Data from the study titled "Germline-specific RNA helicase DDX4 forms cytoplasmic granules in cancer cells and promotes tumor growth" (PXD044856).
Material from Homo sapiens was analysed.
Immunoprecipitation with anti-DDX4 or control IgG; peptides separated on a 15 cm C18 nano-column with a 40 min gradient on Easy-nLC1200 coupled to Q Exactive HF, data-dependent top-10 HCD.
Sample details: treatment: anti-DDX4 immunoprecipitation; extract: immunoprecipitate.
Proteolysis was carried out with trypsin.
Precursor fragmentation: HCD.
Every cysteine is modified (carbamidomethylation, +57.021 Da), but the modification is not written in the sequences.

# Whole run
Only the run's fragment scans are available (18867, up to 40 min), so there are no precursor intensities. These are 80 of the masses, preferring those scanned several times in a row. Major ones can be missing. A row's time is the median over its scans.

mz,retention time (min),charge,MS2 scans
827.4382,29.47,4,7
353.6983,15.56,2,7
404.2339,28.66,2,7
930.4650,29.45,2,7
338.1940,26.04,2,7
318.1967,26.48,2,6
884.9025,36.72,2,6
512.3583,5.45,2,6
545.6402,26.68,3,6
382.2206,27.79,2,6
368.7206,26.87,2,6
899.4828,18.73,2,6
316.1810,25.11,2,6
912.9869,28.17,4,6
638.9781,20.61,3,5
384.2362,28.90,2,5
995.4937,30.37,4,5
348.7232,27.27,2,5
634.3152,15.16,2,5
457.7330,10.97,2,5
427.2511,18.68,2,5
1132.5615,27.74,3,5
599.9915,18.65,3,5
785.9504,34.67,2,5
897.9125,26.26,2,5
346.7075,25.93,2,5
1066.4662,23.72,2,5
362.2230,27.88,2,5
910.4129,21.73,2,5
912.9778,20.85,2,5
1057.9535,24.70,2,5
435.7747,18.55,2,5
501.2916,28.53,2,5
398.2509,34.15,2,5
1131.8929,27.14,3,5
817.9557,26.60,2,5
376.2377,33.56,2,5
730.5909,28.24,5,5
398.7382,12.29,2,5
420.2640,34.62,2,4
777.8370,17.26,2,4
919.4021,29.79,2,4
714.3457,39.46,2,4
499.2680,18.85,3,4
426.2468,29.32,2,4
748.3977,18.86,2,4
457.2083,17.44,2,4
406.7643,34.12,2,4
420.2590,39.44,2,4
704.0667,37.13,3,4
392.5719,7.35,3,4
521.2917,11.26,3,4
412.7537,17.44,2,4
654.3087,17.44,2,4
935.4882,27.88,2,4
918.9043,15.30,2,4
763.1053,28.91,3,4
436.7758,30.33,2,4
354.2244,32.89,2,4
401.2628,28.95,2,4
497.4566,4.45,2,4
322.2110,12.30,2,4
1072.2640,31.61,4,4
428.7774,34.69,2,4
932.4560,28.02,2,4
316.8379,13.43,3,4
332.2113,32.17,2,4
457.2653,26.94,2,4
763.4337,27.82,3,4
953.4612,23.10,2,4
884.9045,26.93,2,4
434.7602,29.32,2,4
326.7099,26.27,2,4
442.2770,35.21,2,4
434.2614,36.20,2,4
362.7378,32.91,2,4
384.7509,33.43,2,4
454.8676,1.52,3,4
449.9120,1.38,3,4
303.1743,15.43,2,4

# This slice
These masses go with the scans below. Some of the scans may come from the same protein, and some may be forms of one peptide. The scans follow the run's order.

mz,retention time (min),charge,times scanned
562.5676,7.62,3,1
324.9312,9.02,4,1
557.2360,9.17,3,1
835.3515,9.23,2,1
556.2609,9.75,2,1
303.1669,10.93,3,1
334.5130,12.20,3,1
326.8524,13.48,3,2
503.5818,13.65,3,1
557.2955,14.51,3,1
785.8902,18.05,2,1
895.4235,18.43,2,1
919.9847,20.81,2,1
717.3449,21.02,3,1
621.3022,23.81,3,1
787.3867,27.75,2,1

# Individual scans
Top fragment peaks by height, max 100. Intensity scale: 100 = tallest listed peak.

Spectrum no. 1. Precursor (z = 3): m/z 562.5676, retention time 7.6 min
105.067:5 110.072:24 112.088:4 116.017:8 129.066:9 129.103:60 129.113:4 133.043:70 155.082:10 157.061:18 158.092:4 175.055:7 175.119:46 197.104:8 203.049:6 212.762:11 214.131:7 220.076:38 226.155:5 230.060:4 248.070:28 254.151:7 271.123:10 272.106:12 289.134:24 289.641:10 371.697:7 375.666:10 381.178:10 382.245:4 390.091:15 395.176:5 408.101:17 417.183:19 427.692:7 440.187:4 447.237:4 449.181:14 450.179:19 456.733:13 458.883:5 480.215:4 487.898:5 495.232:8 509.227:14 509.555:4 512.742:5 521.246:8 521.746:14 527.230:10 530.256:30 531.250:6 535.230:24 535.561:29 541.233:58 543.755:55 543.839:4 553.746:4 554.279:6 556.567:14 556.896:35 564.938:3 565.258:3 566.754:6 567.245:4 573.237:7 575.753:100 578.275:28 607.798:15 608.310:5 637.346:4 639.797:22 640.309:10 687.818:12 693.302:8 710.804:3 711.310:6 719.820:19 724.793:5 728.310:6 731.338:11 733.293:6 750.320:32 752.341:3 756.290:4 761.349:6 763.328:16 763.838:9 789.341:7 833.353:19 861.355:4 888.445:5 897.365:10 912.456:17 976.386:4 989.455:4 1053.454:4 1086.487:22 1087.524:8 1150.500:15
Putative IDs:
#1 CSCKPGVM(ox)GDKCDR (prob. 99%)
Peaks accounted for: y1 (175.119), y3 (450.179), y4 (578.275), y4²⁺ (289.641), y5 (693.302), y6 (750.320), y6²⁺ (375.666), y7 (897.365), y7²⁺ (449.181), y9 (1053.454), y9²⁺ (527.230), y10 (1150.500), y10²⁺ (575.753), y11²⁺ (639.797), y12²⁺ (719.820), y12³⁺ (480.215), y13²⁺ (763.328), y13³⁺ (509.227), b2 (248.070), b3 (408.101), b7 (789.341), b7²⁺ (395.176), b13²⁺ (756.290), y1-NH3 (158.092), y6-NH3 (733.293), y7-CH4SO²⁺ (417.183), y9-CH4SO (989.455), y9-CH4SO²⁺ (495.232), y10-CH4SO²⁺ (543.755), y10-H2O²⁺ (566.754), y10-NH3²⁺ (567.245), y12-CH4SO²⁺ (687.818), y12-H2O²⁺ (710.804), y12-NH3²⁺ (711.310), y13-CH4SO²⁺ (731.338), b2-H2O (230.060), b3-H2O (390.091), b9-NH3 (976.386), a1 (133.043), a2 (220.076), a7 (761.349), parent-CH4SO³⁺ (541.233), parent-H2O³⁺ (556.567), parent-NH3³⁺ (556.896), internal PG (155.082), internal KP (226.155), internal PGV (254.151), internal CK (289.134), internal KPGV (382.245), internal PGVM(ox)GD (573.237), immonium R-NH3 (112.088), immonium R (129.113)

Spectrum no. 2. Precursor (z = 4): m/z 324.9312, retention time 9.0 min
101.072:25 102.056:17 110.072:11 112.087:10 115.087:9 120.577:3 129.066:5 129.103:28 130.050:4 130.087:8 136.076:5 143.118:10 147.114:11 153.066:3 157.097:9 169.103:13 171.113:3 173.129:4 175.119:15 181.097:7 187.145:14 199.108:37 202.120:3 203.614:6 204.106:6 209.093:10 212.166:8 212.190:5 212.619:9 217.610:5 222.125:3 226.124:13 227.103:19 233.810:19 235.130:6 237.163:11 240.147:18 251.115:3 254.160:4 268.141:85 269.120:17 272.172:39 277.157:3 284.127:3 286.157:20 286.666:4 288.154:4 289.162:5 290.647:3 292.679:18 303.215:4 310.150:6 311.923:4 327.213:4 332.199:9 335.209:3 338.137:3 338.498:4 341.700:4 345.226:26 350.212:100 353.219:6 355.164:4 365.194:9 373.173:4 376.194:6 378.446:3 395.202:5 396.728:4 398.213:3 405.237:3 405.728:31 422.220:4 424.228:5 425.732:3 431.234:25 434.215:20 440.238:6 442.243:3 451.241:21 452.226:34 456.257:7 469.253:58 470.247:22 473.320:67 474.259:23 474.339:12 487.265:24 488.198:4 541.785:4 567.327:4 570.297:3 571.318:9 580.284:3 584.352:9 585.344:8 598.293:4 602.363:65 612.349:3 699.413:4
Putative IDs:
#1 ERPSQPEGLRK (prob. 99%)
Peaks accounted for: y1 (147.114), y2 (303.215), y4 (473.320), y4²⁺ (237.163), y5 (602.363), y6 (699.413), y6²⁺ (350.212), y6³⁺ (233.810), b5 (598.293), y1-H2O (129.103), y1-NH3 (130.087), y5-H2O (584.352), y5-NH3 (585.344), y5-H2O²⁺ (292.679), y6-NH3²⁺ (341.700), y7-H2O²⁺ (405.237), y7-NH3²⁺ (405.728), b2-H2O (268.141), b3-H2O (365.194), b4-H2O (452.226), b5-H2O (580.284), b5-H2O²⁺ (290.647), a1 (102.056), a5 (570.297), internal GL-CO (143.118), internal GL (171.113), internal PE-CO (199.108), internal PE-H2O (209.093), internal PE (227.103), internal RP (254.160), internal PEG (284.127), internal GLR (327.213), internal QPE (355.164), internal EGLR (456.257), internal RPSQ (469.253), immonium Q (101.072), immonium R-NH3 (112.087)

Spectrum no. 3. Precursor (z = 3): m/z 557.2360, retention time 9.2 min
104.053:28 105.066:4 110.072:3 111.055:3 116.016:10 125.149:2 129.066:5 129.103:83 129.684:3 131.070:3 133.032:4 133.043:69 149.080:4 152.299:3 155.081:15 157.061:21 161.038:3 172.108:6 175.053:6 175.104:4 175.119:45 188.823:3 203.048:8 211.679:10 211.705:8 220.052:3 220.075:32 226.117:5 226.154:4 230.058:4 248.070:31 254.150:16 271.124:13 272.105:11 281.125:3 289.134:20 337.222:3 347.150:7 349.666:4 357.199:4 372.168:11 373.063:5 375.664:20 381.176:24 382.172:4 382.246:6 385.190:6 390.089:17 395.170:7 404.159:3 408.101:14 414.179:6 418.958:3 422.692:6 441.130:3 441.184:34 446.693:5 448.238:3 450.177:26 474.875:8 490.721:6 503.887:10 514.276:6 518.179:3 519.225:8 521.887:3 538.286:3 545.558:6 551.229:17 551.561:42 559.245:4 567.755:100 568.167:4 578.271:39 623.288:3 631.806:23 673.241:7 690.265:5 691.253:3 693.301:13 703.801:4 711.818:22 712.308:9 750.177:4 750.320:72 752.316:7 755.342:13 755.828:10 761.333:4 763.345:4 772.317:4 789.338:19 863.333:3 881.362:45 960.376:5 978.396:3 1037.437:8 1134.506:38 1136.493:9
Relative to scan 1, the neutral mass is about 15.99 Da lighter. The peaks in common include scan 1's b7, b7²⁺, y1, y3, y4, y5, y6 and y6²⁺. Shifted by that mass, divided by the ion's charge: that scan's y7 to 881.362, y7²⁺ to 441.184, y9²⁺ to 519.225, y10 to 1134.506, y10²⁺ to 567.755.
Putative IDs:
#1 CSCKPGVMGDKCDR (prob. 99%)
Peaks accounted for: y1 (175.119), y3 (450.177), y4 (578.271), y5 (693.301), y5²⁺ (347.150), y6 (750.320), y6²⁺ (375.664), y7 (881.362), y7²⁺ (441.184), y8²⁺ (490.721), y9²⁺ (519.225), y10 (1134.506), y10²⁺ (567.755), y11²⁺ (631.806), y12²⁺ (711.818), y13²⁺ (755.342), b2 (248.070), b3 (408.101), b6 (690.265), b7 (789.338), b7²⁺ (395.170), y4-NH3²⁺ (281.125), y10-NH3²⁺ (559.245), y11-NH3²⁺ (623.288), b2-H2O (230.058), b3-H2O (390.089), b6-NH3 (673.241), b7-NH3 (772.317), b9-NH3 (960.376), a1 (133.043), a2 (220.075), parent-H2O³⁺ (551.229), parent-NH3³⁺ (551.561), internal PG (155.081), internal KP (226.154), internal PGV (254.150), internal CK (289.134), internal KPGV (382.246), internal PGVM (385.190), internal DKC (404.159), immonium M (104.053)

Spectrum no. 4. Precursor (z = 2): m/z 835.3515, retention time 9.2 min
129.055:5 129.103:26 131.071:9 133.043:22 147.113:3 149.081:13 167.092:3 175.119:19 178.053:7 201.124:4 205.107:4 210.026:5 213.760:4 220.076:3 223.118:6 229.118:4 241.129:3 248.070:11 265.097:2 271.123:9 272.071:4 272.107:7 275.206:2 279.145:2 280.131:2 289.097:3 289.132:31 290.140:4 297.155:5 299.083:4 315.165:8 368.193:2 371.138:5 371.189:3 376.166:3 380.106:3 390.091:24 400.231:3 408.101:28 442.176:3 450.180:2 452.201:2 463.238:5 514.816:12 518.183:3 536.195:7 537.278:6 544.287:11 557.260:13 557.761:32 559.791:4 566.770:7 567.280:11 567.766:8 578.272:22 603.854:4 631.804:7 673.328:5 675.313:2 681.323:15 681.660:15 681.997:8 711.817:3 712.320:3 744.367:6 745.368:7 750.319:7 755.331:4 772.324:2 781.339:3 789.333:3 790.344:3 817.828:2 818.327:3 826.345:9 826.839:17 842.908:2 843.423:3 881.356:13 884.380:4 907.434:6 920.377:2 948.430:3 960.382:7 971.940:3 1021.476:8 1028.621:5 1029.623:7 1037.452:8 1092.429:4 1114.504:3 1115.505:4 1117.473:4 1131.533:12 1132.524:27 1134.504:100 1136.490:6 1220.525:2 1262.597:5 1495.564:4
Same neutral mass as scan 3, at another charge and at about the same time. Shared peaks include scan 3's y3, y4, y6, y7, y10, y11²⁺, y12²⁺ and y13²⁺.
Putative IDs:
#1 CSCKPGVMGDKCDR (prob. 99%)
Peaks accounted for: y1 (175.119), y3 (450.180), y4 (578.272), y6 (750.319), y7 (881.356), y9 (1037.452), y10 (1134.504), y11 (1262.597), y11²⁺ (631.804), y12²⁺ (711.817), y13²⁺ (755.331), b2 (248.070), b3 (408.101), b4 (536.195), b7 (789.333), b8 (920.377), b10 (1092.429), b11 (1220.525), b13 (1495.564), y10-NH3 (1117.473), b3-H2O (390.091), b4-H2O (518.183), b9-NH3 (960.382), a1 (133.043), a2 (220.076), a3 (380.106), parent-H2O²⁺ (826.345), parent-NH3²⁺ (826.839), internal CK (289.132), internal SCK (376.166), y12²⁺ iso1 (712.320)

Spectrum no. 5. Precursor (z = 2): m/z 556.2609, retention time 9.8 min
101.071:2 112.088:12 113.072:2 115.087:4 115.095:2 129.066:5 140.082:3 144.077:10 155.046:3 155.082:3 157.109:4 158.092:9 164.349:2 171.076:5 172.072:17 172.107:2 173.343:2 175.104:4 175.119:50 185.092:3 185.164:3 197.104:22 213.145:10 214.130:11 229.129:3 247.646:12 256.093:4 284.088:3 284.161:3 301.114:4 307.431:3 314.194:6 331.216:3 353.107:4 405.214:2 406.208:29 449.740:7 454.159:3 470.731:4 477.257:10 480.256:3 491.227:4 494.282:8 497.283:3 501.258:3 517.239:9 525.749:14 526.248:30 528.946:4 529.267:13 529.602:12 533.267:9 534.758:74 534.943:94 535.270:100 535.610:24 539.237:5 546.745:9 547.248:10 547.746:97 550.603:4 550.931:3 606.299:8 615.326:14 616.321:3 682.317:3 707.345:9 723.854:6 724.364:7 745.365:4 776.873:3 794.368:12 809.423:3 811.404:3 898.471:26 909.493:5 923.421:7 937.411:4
Putative IDs:
#1 (carb)-QESTEYRR (prob. 80%)
Peaks accounted for: y1 (175.119), y2 (331.216), y3 (494.282), y5 (724.364), y6 (811.404), y6²⁺ (406.208), y7²⁺ (470.731), b1 (172.072), b2 (301.114), b7 (937.411), y1-H2O (157.109), y1-NH3 (158.092), y2-NH3 (314.194), y3-NH3 (477.257), y4-NH3 (606.299), y5-NH3 (707.345), y6-NH3 (794.368), y7-NH3 (923.421), b2-NH3 (284.088), a1 (144.077), parent-H2O²⁺ (547.248), parent-NH3²⁺ (547.746), immonium Q (101.071), immonium R-NH3 (112.088)

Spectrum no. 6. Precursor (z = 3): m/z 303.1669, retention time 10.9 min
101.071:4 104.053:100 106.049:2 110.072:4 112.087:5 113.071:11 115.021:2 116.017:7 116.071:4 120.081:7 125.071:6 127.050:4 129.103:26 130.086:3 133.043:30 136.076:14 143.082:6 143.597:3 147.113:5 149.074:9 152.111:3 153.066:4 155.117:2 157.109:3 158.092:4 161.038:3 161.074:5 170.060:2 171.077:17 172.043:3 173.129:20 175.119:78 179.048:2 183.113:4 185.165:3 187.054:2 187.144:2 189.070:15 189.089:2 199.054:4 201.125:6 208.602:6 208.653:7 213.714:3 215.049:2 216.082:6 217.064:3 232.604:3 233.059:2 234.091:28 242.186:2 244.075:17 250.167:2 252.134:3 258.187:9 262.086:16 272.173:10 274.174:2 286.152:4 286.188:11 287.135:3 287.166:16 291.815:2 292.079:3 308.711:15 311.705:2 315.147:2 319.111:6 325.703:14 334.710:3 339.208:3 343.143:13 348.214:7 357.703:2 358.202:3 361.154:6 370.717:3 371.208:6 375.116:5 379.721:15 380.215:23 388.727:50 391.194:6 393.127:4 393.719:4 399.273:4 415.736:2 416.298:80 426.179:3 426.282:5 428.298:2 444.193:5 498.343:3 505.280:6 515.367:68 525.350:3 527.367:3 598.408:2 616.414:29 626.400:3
Putative IDs:
#1 MCTVIKR (prob. 99%)
Peaks accounted for: y1 (175.119), y2²⁺ (152.111), y3 (416.298), y3²⁺ (208.653), y4 (515.367), y4²⁺ (258.187), y5 (616.414), y5²⁺ (308.711), y6²⁺ (388.727), b2 (292.079), b3 (393.127), y1-H2O (157.109), y1-NH3 (158.092), y2-NH3 (286.188), y2-NH3²⁺ (143.597), y3-NH3 (399.273), y4-NH3 (498.343), y5-H2O (598.408), y6-H2O²⁺ (379.721), y6-NH3²⁺ (380.215), b3-H2O (375.116), internal TV-CO (173.129), internal TV-H2O (183.113), internal TV (201.125), internal CT-CO (234.091), internal IK (242.186), internal CT-H2O (244.075), internal CT (262.086), internal CTV-H2O (343.143), internal CTV (361.154), immonium M (104.053), immonium R-NH3 (112.087), immonium C(cam) (133.043)

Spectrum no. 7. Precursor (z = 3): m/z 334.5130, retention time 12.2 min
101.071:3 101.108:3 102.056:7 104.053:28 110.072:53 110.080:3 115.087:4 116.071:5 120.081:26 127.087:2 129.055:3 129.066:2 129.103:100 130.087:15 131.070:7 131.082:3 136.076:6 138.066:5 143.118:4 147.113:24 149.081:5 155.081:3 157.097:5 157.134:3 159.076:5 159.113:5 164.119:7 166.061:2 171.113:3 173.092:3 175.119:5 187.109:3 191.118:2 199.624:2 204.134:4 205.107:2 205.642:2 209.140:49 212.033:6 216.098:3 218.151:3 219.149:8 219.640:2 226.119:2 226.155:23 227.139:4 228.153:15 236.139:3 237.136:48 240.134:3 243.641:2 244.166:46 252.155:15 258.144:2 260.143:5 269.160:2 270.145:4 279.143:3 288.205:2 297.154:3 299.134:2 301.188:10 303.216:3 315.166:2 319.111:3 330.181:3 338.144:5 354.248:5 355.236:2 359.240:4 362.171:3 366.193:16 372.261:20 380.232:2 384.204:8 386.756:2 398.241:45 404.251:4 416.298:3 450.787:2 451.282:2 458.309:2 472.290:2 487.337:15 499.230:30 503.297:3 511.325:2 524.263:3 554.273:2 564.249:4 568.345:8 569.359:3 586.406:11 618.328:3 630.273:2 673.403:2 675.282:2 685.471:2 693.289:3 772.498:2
Putative IDs:
#1 HVFDMKPK (prob. 99%)
Peaks accounted for: y1 (147.113), y2 (244.166), y3 (372.261), y4 (503.297), y4²⁺ (252.155), y5 (618.328), b2 (237.136), b3 (384.204), b4 (499.230), b5 (630.273), y1-H2O (129.103), y1-NH3 (130.087), y2-H2O (226.155), y2-NH3 (227.139), y3-H2O (354.248), y3-NH3 (355.236), y4-NH3²⁺ (243.641), b3-H2O (366.193), a2 (209.140), internal MK (260.143), internal VFD (362.171), immonium K (101.108), immonium M (104.053), immonium H (110.072), immonium F (120.081)

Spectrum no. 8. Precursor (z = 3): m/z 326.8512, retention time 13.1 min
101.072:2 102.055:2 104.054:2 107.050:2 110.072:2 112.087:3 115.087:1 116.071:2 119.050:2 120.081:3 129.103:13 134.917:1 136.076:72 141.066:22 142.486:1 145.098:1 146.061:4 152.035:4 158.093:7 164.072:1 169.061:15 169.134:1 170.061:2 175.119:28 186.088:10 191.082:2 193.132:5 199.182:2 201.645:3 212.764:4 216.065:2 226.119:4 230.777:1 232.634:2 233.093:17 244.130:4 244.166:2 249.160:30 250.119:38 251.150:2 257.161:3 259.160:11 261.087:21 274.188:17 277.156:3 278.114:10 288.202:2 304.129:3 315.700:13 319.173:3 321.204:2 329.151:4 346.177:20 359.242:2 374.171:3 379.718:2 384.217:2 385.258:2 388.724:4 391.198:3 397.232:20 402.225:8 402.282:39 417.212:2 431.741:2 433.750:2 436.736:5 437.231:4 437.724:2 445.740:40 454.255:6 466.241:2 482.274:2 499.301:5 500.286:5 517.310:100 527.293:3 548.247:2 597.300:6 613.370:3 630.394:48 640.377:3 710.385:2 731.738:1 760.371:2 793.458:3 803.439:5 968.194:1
Putative IDs:
#1 ANYIDKVR (prob. 85%)
#2 ANYLDKVR (prob. 15%)
The I/L forms fit the peaks equally well.
Fragments explained for the first candidate: y1 (175.119), y2 (274.188), y3 (402.282), y3²⁺ (201.645), y4 (517.310), y4²⁺ (259.160), y5 (630.394), y5²⁺ (315.700), y6 (793.458), y6²⁺ (397.232), y7²⁺ (454.255), b2 (186.088), y2-NH3 (257.161), y3-NH3 (385.258), y3-NH3²⁺ (193.132), y4-H2O (499.301), y4-NH3 (500.286), y5-NH3 (613.370), y6-NH3²⁺ (388.724), y7-NH3²⁺ (445.740), b2-NH3 (169.061), a2 (158.093), internal DK (244.130), internal YI-CO (249.160), internal NY-CO (250.119), internal YI (277.156), internal NY (278.114), internal NYI (391.198), immonium R-NH3 (112.087), immonium Y (136.076)

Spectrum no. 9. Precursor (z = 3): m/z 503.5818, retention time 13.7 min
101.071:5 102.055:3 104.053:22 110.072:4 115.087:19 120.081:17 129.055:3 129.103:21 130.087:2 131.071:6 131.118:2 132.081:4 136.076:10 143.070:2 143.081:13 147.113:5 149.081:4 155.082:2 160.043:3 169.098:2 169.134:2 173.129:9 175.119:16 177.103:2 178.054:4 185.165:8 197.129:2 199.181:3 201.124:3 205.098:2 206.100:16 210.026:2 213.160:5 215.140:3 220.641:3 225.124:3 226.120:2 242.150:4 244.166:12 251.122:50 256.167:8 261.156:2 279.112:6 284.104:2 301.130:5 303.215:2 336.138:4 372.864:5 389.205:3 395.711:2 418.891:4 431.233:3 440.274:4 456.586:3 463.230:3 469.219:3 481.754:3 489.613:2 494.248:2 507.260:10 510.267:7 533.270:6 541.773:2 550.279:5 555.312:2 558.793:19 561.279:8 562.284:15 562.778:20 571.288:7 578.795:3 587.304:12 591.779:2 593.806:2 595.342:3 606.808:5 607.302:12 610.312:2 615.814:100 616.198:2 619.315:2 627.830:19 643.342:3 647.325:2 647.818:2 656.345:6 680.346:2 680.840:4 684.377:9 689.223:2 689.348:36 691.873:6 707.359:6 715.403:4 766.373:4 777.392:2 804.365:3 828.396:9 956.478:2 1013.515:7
Putative IDs:
#1 MFGGPGTASR(me)PSSSR (prob. 85%)
Peaks accounted for: y1 (175.119), y5 (533.270), y7²⁺ (395.711), y8²⁺ (431.233), y9²⁺ (481.754), y10²⁺ (510.267), y11²⁺ (558.793), y12²⁺ (587.304), y13²⁺ (615.814), y14²⁺ (689.348), b2 (279.112), b3 (336.138), y11-NH3²⁺ (550.279), y12-NH3²⁺ (578.795), y13-H2O²⁺ (606.808), y13-NH3²⁺ (607.302), y14-H2O²⁺ (680.346), y14-NH3²⁺ (680.840), a2 (251.122), internal GP (155.082), internal FG-CO (177.103), internal FG (205.098), immonium M (104.053), immonium F (120.081)

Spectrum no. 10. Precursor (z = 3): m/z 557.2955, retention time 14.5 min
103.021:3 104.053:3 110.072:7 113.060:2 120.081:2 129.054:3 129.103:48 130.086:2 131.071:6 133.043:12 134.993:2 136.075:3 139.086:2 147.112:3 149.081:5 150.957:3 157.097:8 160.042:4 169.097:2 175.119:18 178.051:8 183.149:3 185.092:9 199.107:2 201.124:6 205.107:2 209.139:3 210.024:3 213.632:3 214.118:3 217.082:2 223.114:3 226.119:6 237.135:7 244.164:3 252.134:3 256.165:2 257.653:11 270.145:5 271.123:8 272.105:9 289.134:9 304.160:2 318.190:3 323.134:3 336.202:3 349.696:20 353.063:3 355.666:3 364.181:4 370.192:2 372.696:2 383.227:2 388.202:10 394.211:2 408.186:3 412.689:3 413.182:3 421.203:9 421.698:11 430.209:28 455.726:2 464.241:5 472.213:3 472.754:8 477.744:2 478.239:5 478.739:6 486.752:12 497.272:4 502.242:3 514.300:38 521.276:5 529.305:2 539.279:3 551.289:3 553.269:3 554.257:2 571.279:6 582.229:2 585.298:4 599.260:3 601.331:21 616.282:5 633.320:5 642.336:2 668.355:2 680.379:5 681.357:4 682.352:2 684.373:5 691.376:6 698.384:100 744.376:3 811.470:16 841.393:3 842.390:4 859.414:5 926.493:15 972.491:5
Putative IDs:
#1 CKVNNKDLPSPIER (prob. 99%)
Peaks accounted for: y1 (175.119), y2 (304.160), y4 (514.300), y4²⁺ (257.653), y5 (601.331), y6 (698.384), y6²⁺ (349.696), y7 (811.470), y8 (926.493), y12²⁺ (691.376), b2 (289.134), b3 (388.202), b4 (502.242), b5 (616.282), b6 (744.376), b6²⁺ (372.696), b7 (859.414), b7²⁺ (430.209), b8 (972.491), b8²⁺ (486.752), y4-NH3 (497.272), y6-H2O (680.379), y6-NH3 (681.357), b2-H2O (271.123), b2-NH3 (272.105), b3-H2O (370.192), b5-NH3 (599.260), b6-NH3²⁺ (364.181), b7-H2O (841.393), b7-NH3 (842.390), b7-H2O²⁺ (421.203), b7-NH3²⁺ (421.698), b8-H2O²⁺ (477.744), b8-NH3²⁺ (478.239), a1 (133.043), parent-H2O³⁺ (551.289), internal PS-CO (157.097), internal PS (185.092), internal VN (214.118), internal NNKD (472.213), b8-NH3²⁺ iso1 (478.739)

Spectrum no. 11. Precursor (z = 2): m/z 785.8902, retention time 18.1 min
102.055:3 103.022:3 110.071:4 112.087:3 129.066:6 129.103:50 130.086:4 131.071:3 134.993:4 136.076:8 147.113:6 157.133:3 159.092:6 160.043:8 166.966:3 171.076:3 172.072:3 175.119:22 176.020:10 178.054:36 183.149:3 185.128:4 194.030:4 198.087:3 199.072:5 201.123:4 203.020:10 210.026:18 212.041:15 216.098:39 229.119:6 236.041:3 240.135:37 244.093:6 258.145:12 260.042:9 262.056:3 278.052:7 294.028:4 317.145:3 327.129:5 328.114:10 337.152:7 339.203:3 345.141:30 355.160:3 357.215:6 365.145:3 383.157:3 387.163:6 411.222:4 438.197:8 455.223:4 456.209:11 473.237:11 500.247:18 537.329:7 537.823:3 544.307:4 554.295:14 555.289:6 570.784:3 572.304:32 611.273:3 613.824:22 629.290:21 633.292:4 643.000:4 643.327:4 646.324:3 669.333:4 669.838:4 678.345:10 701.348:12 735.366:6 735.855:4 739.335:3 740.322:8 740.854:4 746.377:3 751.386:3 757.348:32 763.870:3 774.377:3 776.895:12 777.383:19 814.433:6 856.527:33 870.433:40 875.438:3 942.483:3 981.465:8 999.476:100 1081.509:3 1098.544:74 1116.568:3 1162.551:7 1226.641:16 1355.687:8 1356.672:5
Putative IDs:
#1 TNEKVELQELN(-nh3)DR (prob. 70%)
Peaks accounted for: y1 (175.119), y3 (387.163), y4 (500.247), y5 (629.290), y6 (757.348), y7 (870.433), y8 (999.476), y9 (1098.544), y10 (1226.641), y10²⁺ (613.824), y11 (1355.687), y11²⁺ (678.345), y12²⁺ (735.366), b2 (216.098), b3 (345.141), b4 (473.237), b5 (572.304), b6 (701.348), b7 (814.433), b8 (942.483), y6-H2O (739.335), y6-NH3 (740.322), y8-H2O (981.465), y9-NH3 (1081.509), y11-H2O²⁺ (669.333), y11-NH3²⁺ (669.838), b2-H2O (198.087), b2-NH3 (199.072), b3-H2O (327.129), b3-NH3 (328.114), b4-H2O (455.223), b4-NH3 (456.209), b5-H2O (554.295), a3 (317.145), a5 (544.307), parent-NH3²⁺ (777.383), internal VE-CO (201.123), internal VE (229.119), internal EK-H2O (240.135), internal NE (244.093), internal EK (258.145), internal EKV-H2O (339.203), internal EKV (357.215), immonium E (102.055), immonium R-NH3 (112.087)

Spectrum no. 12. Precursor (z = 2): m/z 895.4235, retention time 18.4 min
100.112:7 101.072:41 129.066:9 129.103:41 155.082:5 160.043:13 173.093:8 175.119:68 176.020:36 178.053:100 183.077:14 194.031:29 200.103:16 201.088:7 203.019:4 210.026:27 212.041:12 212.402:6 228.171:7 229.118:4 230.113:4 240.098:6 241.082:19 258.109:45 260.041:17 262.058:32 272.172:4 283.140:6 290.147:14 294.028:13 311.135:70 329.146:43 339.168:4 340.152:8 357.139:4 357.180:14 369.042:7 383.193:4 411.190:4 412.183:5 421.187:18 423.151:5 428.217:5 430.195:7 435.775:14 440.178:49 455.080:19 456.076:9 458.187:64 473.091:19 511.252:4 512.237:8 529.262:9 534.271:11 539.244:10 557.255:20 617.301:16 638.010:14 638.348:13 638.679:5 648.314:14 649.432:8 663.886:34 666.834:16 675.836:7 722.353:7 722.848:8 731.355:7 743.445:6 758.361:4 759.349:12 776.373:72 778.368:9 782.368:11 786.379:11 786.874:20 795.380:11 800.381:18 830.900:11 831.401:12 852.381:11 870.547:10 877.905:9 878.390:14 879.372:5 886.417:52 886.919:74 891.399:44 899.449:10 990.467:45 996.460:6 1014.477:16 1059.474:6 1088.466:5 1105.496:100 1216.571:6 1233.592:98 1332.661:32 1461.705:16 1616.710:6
Putative IDs: unidentified

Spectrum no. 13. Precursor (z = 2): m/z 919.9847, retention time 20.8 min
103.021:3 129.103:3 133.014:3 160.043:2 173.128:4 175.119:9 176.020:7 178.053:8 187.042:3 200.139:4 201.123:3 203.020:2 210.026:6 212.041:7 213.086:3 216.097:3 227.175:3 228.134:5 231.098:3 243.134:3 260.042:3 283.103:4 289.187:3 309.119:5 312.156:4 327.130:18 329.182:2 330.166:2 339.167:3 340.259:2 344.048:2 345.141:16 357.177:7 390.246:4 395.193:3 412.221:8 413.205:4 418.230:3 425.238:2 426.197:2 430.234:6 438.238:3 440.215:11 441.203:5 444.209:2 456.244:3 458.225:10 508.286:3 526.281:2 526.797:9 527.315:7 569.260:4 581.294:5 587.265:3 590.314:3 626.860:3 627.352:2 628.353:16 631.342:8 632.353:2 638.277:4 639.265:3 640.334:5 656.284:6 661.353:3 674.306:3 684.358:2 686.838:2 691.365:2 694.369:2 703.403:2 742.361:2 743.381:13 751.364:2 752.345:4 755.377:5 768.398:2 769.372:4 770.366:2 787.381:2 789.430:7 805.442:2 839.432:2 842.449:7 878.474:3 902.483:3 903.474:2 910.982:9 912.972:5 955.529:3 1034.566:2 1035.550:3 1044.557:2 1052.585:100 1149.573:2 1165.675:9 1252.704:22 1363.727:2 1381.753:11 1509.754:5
Putative IDs: none found

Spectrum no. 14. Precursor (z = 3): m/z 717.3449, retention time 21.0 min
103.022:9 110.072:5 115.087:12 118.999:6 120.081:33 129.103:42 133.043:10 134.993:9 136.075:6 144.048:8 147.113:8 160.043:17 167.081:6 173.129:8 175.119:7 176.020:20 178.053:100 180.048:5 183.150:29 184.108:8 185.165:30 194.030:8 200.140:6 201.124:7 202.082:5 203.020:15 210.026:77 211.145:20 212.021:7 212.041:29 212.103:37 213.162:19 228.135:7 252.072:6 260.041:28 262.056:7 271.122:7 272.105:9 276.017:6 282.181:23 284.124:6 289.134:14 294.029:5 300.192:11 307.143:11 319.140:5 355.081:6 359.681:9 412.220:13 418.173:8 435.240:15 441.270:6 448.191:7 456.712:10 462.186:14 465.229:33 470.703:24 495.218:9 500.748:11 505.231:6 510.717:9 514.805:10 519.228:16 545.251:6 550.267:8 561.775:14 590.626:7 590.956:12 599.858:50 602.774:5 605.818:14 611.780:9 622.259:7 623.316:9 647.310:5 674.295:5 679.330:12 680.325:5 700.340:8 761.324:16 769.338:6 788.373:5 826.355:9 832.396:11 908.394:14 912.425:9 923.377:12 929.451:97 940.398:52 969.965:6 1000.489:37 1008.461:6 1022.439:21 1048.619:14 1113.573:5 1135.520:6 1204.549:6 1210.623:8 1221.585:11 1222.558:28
Putative IDs: not identified

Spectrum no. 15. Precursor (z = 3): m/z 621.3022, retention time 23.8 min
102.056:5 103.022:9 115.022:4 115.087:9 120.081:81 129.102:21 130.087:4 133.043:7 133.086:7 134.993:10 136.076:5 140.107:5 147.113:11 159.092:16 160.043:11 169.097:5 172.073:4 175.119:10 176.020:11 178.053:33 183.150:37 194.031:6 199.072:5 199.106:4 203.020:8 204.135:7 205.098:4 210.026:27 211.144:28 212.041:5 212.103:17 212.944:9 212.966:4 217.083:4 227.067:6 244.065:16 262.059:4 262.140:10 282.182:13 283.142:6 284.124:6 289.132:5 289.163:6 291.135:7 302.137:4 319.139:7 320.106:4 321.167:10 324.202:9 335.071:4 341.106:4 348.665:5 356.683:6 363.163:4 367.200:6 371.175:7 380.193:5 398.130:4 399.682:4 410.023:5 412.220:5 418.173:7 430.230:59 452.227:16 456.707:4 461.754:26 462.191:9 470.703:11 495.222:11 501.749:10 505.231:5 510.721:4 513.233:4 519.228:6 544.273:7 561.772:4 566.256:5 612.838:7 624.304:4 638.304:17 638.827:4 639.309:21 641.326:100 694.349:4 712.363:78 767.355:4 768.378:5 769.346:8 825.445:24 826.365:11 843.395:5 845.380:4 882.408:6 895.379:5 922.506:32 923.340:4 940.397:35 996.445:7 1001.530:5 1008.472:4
Putative IDs: no peptide assigned

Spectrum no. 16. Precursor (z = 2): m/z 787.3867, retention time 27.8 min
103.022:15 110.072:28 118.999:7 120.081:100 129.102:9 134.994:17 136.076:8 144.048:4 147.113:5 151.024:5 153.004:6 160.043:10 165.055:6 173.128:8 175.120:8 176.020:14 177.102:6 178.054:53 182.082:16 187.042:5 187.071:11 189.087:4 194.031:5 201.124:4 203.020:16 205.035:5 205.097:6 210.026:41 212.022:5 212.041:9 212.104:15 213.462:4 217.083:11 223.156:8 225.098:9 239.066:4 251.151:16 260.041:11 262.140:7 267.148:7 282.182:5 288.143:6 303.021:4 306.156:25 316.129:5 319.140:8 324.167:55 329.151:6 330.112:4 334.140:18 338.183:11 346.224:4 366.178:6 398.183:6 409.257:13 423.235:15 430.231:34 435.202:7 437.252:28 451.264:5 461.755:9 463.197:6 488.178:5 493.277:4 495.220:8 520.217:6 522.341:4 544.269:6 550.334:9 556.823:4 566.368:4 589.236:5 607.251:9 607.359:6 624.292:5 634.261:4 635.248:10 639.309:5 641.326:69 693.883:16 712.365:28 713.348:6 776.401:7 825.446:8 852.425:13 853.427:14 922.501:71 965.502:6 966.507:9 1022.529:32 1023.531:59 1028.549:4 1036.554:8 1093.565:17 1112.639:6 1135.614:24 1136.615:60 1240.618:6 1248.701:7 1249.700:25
Putative IDs: no peptide assigned

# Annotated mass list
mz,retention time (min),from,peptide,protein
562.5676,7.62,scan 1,CSCKPGVM(ox)GDKCDR,LAMC1
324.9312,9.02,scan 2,ERPSQPEGLRK,EIF4G1
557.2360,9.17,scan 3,CSCKPGVMGDKCDR,LAMC1
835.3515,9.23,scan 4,CSCKPGVMGDKCDR,LAMC1
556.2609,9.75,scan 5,(carb)-QESTEYRR (uncertain),"VIM, if the peptide is right"
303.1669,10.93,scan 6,MCTVIKR,GTPBP4
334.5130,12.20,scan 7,HVFDMKPK,GTPBP4
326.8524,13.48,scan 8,ANYIDKVR,VIM (or a close relative)
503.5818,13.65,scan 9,MFGGPGTASR(me)PSSSR,VIM
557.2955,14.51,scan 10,CKVNNKDLPSPIER,-
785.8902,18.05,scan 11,TNEKVELQELN(-nh3)DR (uncertain),"VIM (or a close relative), if the peptide is right"
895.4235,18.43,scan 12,unassigned,-
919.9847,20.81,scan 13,unassigned,-
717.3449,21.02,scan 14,unassigned,-
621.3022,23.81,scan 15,unassigned,-
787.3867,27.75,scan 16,unassigned,-

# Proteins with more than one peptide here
- Scans 6 and 7: 2 peptides of GTP-binding protein 4 (GTPBP4, Q9BZE4). These scans cover residues 137-143 and 612-619 of its 634 residues.
- Scans 8 and 9: 2 peptides of Vimentin (VIM, P08670). These scans cover residues 14-28 and 115-122 of its 466 residues. 1 of the peptides could also come from a close relative. Scans 5 and 11 may belong here too.